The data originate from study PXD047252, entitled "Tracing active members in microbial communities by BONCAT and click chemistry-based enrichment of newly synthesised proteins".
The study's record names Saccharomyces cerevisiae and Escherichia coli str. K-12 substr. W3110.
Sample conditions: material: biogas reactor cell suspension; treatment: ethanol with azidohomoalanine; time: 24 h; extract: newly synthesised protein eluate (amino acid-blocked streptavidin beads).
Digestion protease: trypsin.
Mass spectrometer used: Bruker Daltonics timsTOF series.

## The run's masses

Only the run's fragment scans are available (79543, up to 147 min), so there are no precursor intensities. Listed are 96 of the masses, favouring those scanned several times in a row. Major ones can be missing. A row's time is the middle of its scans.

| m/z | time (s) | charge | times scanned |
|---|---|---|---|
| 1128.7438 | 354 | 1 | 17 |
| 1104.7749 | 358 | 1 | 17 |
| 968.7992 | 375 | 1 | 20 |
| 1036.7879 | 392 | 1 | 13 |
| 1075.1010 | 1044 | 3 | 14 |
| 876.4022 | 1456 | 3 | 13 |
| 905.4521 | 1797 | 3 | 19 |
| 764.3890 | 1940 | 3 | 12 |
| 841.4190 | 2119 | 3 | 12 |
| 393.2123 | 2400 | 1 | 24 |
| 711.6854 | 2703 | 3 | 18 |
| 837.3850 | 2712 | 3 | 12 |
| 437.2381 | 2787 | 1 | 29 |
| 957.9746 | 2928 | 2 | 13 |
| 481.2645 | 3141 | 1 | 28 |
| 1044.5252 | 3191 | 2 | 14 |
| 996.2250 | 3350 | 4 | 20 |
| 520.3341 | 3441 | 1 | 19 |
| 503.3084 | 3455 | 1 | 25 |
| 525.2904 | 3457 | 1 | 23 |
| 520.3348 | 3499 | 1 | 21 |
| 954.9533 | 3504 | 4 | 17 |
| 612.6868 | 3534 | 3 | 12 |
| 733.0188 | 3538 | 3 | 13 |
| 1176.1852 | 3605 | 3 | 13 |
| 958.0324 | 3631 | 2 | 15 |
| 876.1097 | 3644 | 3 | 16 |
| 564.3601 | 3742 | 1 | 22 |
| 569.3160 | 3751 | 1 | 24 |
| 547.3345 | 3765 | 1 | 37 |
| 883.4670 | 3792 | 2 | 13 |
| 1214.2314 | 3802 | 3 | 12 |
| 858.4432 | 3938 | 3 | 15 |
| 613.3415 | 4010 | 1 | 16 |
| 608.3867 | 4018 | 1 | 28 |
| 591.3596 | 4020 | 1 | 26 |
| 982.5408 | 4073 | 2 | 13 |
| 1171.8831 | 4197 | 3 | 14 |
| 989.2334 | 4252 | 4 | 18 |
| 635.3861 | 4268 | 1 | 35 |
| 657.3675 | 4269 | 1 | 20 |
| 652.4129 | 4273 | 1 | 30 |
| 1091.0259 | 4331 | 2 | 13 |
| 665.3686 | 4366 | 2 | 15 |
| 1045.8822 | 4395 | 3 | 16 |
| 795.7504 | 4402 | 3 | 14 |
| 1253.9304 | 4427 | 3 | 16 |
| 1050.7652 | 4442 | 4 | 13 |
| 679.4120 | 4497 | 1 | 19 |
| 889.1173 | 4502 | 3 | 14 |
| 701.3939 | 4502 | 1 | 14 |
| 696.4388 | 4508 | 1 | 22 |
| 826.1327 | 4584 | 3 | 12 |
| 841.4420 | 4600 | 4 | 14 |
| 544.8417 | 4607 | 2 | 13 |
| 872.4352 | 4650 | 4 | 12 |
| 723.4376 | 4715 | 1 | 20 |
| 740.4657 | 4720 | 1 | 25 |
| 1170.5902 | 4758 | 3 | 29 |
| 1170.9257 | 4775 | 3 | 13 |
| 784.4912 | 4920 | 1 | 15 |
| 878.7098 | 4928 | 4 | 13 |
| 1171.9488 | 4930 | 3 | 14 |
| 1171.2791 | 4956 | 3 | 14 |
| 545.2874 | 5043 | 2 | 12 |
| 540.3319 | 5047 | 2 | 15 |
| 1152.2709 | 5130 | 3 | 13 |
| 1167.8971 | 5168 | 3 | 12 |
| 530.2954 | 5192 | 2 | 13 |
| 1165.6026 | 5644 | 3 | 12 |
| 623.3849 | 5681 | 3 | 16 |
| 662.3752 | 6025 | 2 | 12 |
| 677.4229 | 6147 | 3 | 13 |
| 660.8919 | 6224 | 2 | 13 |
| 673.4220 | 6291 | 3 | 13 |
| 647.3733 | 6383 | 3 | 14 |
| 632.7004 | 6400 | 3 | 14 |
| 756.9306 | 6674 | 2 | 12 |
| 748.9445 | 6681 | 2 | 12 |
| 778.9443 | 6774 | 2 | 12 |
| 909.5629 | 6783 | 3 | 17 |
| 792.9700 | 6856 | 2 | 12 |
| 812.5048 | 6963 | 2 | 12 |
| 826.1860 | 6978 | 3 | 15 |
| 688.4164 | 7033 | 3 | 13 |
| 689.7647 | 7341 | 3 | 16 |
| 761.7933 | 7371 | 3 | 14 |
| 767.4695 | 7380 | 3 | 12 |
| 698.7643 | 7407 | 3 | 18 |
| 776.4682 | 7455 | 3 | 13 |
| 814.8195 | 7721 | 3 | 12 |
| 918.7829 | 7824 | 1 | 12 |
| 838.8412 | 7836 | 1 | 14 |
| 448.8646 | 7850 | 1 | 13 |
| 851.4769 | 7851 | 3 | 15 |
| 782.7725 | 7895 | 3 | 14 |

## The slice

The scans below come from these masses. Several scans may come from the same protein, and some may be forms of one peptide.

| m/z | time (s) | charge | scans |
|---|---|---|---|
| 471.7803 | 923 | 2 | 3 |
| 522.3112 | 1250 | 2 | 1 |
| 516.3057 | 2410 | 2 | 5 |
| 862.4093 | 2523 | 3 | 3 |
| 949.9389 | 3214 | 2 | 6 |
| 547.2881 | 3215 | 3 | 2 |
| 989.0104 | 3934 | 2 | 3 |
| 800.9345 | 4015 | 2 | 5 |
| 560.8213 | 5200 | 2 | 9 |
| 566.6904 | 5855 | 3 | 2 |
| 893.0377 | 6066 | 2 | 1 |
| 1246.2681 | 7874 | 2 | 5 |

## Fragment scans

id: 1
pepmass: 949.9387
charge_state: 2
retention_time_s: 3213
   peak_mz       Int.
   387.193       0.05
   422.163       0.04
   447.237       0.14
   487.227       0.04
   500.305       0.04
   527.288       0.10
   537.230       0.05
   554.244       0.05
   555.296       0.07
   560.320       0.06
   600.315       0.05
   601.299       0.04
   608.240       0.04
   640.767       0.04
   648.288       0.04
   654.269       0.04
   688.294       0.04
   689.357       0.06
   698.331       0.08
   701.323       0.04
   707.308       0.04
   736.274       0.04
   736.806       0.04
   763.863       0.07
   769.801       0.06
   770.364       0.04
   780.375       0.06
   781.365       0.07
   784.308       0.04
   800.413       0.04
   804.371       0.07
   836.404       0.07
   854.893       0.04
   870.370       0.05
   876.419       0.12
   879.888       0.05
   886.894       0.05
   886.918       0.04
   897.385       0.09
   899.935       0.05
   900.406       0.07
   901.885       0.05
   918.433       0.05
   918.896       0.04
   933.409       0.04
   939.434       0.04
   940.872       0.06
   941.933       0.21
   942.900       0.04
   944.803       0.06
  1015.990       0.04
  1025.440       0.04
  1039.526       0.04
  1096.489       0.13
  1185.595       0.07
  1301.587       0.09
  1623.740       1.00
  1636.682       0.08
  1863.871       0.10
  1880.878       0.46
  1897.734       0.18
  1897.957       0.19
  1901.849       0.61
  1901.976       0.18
Fragment annotation:
y4 447.237
b4 487.227
y5 560.320
b5 600.315
y6 689.357
y13++ 763.863
y7 836.404
b8 900.406
y14 1623.740
ID: QFPNIDNAYM(ox)ELGTNR
Confidence in the match: probable, 95%
Source protein: Glutamine-binding periplasmic protein (glnH, P0AEQ5, Escherichia coli)

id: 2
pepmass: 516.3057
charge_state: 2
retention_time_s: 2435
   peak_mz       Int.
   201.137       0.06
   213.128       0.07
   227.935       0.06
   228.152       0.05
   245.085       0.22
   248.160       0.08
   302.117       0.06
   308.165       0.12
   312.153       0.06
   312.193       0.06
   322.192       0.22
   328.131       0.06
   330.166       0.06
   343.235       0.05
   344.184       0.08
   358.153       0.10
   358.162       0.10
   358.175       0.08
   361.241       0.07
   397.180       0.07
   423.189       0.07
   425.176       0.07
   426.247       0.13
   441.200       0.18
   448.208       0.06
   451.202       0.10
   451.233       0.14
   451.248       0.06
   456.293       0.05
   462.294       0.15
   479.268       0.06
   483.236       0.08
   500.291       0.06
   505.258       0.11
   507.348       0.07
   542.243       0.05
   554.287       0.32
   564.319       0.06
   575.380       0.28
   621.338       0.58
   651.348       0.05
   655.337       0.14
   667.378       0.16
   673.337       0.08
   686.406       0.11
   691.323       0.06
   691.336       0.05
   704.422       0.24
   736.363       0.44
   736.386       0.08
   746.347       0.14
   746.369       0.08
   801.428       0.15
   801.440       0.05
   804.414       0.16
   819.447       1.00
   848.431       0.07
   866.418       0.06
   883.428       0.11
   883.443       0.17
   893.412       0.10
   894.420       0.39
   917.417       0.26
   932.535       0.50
Fragment annotation:
y2 248.160
y3-H2O 343.235
int(ELT) 344.184
int(LDE) 358.162
y3 361.241
y4 462.294
y5 575.380
y6-H2O 686.406
y6 704.422
y7-H2O 801.440
y7 819.447
y8 932.535
ID: VLDELTLTK
Confidence in the match: secure, 99%
Source protein: Keratin, type I cytoskeletal 10 (KRT10, P13645, Homo sapiens) (or a close relative), a common contaminant

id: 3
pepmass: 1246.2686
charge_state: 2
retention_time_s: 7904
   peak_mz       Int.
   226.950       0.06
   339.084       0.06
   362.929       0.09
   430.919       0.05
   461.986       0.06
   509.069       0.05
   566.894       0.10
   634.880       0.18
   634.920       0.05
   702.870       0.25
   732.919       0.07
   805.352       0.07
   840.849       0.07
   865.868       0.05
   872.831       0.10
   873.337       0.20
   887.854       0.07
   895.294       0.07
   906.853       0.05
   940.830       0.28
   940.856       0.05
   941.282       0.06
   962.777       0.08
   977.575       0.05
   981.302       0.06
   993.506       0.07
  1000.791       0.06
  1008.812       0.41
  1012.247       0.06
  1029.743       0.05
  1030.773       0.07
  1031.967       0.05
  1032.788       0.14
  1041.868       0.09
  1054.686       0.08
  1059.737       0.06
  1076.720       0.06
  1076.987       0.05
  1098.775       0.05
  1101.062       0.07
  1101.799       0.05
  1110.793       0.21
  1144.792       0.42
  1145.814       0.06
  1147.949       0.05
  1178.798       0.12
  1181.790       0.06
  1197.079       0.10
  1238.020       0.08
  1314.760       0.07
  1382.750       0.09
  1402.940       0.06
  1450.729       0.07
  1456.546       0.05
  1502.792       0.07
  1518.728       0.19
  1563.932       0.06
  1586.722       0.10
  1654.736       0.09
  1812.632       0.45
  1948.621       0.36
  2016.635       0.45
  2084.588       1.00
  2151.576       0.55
Fragment annotation: no ion series assigned
ID: unknown

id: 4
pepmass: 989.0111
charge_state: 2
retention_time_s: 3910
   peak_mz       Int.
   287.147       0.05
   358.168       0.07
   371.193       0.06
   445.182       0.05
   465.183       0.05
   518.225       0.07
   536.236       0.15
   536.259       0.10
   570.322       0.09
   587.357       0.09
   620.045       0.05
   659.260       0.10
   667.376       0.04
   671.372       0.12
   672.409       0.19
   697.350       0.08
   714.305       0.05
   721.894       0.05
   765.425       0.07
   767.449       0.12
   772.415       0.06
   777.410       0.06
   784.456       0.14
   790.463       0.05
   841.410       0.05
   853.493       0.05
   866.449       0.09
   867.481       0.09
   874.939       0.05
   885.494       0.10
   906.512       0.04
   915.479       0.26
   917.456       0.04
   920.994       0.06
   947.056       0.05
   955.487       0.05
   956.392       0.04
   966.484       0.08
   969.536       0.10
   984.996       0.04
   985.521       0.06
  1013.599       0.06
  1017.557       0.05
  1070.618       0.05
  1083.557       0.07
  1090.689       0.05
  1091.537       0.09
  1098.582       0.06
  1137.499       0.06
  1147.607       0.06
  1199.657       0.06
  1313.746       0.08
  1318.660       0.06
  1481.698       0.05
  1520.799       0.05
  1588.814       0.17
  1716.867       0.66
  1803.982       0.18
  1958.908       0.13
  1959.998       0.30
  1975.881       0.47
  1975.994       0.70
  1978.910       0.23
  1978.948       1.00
Fragment annotation:
y3-H2O 371.193
y4-H2O 518.225
y4 536.236
b5 570.322
b6 671.372
b7 784.456
b8-H2O 867.481
b8 885.494
b16++ 915.479
b9 1013.599
b11 1199.657
y13 1520.799
b14 1588.814
b15 1716.867
ID: VLDELTLTKADLEM(ox)QIE
Confidence in the match: secure, 99%
Source protein: Keratin, type I cytoskeletal 10 (KRT10, P13645, Homo sapiens) (or a close relative), a common contaminant

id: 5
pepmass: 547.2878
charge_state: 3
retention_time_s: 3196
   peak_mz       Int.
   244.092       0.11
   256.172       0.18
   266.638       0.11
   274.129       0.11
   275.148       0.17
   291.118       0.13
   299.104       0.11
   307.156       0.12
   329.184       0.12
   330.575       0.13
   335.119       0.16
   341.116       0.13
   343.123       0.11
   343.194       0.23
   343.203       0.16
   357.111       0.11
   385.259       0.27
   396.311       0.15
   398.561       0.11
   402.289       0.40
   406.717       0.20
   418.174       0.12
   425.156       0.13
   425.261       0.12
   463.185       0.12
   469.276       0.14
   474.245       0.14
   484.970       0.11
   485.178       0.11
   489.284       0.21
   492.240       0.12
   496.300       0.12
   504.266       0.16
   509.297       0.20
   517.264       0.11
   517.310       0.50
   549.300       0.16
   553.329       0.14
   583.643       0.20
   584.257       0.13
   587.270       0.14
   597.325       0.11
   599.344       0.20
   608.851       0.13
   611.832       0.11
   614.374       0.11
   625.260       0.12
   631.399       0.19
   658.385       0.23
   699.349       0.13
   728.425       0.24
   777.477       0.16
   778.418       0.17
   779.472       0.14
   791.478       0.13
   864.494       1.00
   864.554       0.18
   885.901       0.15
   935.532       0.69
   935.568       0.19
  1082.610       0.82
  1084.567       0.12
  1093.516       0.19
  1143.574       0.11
Fragment annotation:
y3-NH3 343.203
y7 864.494
y8 935.532
ID: SLNM(ox)ATAAVEIYGKR
Confidence in the match: uncertain, 45%
Source protein: Rho1 guanine nucleotide exchange factor TUS1 (TUS1, Q06412, Saccharomyces cerevisiae), if the peptide is right

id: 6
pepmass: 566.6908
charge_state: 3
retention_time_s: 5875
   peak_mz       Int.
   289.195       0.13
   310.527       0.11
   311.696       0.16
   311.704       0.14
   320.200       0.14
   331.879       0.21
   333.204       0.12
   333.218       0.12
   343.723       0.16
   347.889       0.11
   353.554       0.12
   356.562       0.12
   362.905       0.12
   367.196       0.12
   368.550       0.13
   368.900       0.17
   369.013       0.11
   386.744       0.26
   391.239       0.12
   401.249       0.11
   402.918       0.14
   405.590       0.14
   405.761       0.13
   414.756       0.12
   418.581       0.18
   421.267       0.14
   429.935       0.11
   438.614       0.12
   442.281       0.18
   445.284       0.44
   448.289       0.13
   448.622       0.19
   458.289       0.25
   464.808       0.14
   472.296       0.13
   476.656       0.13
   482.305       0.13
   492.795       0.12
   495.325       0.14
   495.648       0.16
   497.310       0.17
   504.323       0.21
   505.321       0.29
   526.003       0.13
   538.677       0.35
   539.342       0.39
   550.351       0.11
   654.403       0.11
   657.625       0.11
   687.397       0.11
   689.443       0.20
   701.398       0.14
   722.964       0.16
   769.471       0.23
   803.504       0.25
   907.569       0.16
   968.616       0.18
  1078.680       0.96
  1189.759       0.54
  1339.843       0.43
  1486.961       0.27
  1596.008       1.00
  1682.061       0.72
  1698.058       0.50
Fragment annotation: no ion series assigned
ID: unidentified

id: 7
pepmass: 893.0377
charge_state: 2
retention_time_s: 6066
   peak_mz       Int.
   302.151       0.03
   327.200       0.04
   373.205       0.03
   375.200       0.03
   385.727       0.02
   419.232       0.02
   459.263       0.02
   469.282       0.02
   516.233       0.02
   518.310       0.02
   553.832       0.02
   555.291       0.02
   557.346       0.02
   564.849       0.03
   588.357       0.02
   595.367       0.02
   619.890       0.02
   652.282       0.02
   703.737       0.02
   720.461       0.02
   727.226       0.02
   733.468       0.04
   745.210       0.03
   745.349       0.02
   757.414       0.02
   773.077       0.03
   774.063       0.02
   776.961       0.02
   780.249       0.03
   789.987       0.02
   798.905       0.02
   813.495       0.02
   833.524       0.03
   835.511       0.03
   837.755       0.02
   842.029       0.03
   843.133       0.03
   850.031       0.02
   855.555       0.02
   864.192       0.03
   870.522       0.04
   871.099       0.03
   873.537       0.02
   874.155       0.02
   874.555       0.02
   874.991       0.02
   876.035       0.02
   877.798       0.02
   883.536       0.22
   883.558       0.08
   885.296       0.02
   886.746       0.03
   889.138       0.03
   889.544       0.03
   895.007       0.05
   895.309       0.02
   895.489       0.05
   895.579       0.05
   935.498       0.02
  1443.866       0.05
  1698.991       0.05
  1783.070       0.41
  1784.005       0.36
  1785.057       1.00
Fragment annotation: no ion series assigned
ID: no confident match

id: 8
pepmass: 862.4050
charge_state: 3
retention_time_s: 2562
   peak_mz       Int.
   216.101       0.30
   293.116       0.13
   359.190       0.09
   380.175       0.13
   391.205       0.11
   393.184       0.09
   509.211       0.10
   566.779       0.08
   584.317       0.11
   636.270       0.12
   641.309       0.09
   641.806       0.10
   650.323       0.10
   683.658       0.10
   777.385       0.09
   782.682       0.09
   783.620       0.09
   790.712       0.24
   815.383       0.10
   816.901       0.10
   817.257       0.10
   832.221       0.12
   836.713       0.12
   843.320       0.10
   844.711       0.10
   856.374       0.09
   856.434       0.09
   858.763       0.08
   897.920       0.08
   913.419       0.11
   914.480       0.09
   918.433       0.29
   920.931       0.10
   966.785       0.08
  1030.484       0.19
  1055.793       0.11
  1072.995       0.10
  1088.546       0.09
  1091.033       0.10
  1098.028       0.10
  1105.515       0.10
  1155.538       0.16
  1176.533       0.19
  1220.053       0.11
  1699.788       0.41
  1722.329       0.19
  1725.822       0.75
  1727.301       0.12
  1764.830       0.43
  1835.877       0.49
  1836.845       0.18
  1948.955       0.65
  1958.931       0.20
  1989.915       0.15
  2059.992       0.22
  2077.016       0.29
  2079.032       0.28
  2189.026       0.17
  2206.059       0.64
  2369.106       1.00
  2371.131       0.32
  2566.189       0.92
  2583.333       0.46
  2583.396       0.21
Fragment annotation: no ion series assigned
ID: no peptide assigned

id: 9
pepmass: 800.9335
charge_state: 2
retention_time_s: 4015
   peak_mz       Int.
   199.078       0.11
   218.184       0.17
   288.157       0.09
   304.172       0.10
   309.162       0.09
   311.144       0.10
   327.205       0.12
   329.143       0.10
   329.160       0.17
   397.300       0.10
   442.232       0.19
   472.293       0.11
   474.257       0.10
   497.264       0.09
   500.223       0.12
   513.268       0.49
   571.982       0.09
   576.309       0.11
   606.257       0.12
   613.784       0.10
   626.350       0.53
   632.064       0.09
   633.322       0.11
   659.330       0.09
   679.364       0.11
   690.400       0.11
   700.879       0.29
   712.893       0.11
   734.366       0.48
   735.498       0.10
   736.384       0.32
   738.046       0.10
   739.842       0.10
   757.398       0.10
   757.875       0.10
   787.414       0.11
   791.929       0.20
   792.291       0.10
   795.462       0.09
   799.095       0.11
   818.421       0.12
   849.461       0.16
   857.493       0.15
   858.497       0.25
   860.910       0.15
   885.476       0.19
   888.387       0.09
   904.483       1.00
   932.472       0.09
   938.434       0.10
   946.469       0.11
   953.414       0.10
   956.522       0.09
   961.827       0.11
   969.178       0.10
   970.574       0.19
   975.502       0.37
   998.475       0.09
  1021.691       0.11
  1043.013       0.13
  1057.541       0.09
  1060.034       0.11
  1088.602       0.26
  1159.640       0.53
Fragment annotation:
b3 329.143
b4 442.232
b5 513.268
b6 626.350
y5 633.322
b7-H2O 679.364
y6 734.366
p-H2O++ 791.929
y8 904.483
y9 975.502
y10 1088.602
y11 1159.640
ID: NVDLALAGITITDER
Confidence in the match: secure, 99%
Source protein: Glutamine-binding periplasmic protein (glnH, P0AEQ5, Escherichia coli)

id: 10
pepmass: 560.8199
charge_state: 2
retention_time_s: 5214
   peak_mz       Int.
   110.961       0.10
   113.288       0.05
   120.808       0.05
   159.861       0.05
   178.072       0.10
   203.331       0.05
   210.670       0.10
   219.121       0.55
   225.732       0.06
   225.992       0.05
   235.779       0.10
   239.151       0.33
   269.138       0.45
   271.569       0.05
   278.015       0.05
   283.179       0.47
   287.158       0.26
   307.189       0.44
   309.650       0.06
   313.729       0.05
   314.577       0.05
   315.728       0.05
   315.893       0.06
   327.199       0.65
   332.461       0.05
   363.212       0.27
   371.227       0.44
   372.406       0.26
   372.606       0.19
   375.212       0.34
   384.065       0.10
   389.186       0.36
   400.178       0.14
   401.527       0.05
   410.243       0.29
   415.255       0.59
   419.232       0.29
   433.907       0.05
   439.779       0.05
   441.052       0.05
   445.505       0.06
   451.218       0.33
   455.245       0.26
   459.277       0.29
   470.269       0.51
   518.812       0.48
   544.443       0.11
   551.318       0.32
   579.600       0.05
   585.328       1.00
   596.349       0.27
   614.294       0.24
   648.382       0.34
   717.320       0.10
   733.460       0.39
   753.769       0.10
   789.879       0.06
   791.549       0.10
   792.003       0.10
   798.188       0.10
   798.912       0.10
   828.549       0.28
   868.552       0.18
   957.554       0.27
Fragment annotation: no ion series assigned
ID: not identified

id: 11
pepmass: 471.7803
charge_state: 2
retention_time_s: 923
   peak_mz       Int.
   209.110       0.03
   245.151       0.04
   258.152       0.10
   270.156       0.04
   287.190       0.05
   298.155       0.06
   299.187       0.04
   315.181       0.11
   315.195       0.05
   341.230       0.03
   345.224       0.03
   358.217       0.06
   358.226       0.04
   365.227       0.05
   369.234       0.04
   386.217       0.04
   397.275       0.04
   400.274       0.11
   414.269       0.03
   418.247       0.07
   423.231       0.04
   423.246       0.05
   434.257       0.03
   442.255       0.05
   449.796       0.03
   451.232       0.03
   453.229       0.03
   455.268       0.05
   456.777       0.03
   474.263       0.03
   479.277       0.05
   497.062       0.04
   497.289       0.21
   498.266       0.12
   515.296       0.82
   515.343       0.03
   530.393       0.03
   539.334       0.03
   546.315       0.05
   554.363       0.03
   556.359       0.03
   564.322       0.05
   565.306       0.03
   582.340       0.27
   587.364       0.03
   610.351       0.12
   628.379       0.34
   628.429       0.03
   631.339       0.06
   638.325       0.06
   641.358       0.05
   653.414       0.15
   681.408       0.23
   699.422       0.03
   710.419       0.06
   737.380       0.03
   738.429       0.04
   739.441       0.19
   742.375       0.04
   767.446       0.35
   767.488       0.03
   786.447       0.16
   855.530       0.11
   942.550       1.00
Fragment annotation:
y5++ 258.152
a3 287.190
b3-NH3 298.155
b3 315.181
int(ARL) 341.230
y4 418.247
y5-H2O 497.289
y5-NH3 498.266
y5 515.296
b6-H2O 564.322
b6-NH3 565.306
b6 582.340
y6 628.379
a7 653.414
b7 681.408
y7-NH3 767.446
y8 855.530
p 942.550
ID: SARLPGVSR
Confidence in the match: secure, 99%
Source protein: Keratin, type II cytoskeletal 6B (KRT6B, P04259, Homo sapiens) (or a close relative), a common contaminant

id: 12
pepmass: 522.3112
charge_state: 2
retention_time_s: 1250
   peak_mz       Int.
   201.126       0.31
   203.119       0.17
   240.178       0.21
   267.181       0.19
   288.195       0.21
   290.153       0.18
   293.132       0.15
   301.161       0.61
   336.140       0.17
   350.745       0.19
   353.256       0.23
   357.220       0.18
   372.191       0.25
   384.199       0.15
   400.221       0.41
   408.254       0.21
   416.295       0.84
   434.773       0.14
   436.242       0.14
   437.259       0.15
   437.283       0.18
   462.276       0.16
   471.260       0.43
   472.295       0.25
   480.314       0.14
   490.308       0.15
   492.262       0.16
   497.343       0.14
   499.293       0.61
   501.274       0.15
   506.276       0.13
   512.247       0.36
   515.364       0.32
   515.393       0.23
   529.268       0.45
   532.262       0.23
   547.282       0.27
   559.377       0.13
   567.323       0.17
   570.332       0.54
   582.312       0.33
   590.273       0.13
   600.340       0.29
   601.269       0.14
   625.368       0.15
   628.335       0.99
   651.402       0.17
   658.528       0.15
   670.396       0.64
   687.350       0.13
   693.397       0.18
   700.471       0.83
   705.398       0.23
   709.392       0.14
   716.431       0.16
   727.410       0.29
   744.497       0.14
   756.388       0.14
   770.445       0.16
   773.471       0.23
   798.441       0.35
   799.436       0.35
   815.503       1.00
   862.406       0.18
Fragment annotation:
a2 201.126
y7++ 350.745
int(DGKV) 400.221
y8++ 408.254
y4 416.295
a5 501.274
b5-NH3 512.247
y5 515.364
b5 529.268
a6 600.340
b6 628.335
y7 700.471
b7-H2O 709.392
b7 727.410
a8 770.445
b8 798.441
y8 815.503
ID: DLDGKVVAVK
Confidence in the match: secure, 99%
Source protein: Glutamine-binding periplasmic protein (glnH, P0AEQ5, Escherichia coli)

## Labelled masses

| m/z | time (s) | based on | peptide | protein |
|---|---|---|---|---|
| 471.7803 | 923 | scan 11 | SARLPGVSR | KRT6B of Homo sapiens (or a close relative), a contaminant |
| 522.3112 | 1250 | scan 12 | DLDGKVVAVK | glnH |
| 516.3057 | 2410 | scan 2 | VLDELTLTK | KRT10 of Homo sapiens (or a close relative), a contaminant |
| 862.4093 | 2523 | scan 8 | unassigned | - |
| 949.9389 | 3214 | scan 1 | QFPNIDNAYM(ox)ELGTNR | glnH |
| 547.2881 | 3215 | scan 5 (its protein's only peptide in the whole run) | SLNM(ox)ATAAVEIYGKR (only a guess) | TUS1, if the peptide is right (rests on one peptide) |
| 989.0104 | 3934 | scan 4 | VLDELTLTKADLEM(ox)QIE | KRT10 of Homo sapiens (or a close relative), a contaminant |
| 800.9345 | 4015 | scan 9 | NVDLALAGITITDER | glnH |
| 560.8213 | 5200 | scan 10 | unassigned | - |
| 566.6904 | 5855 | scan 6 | unassigned | - |
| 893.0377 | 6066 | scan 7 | unassigned | - |
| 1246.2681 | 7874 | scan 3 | unassigned | - |

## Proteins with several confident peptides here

- Scans 1, 9 and 12: 3 peptides of Glutamine-binding periplasmic protein (glnH, P0AEQ5, Escherichia coli). These scans cover residues 83-97, 128-137 and 157-172 of its 248 residues.
- Scans 2 and 4: 2 peptides of Keratin, type I cytoskeletal 10 (KRT10, P13645, Homo sapiens), a common contaminant. These scans cover residues 258-274 of its 584 residues.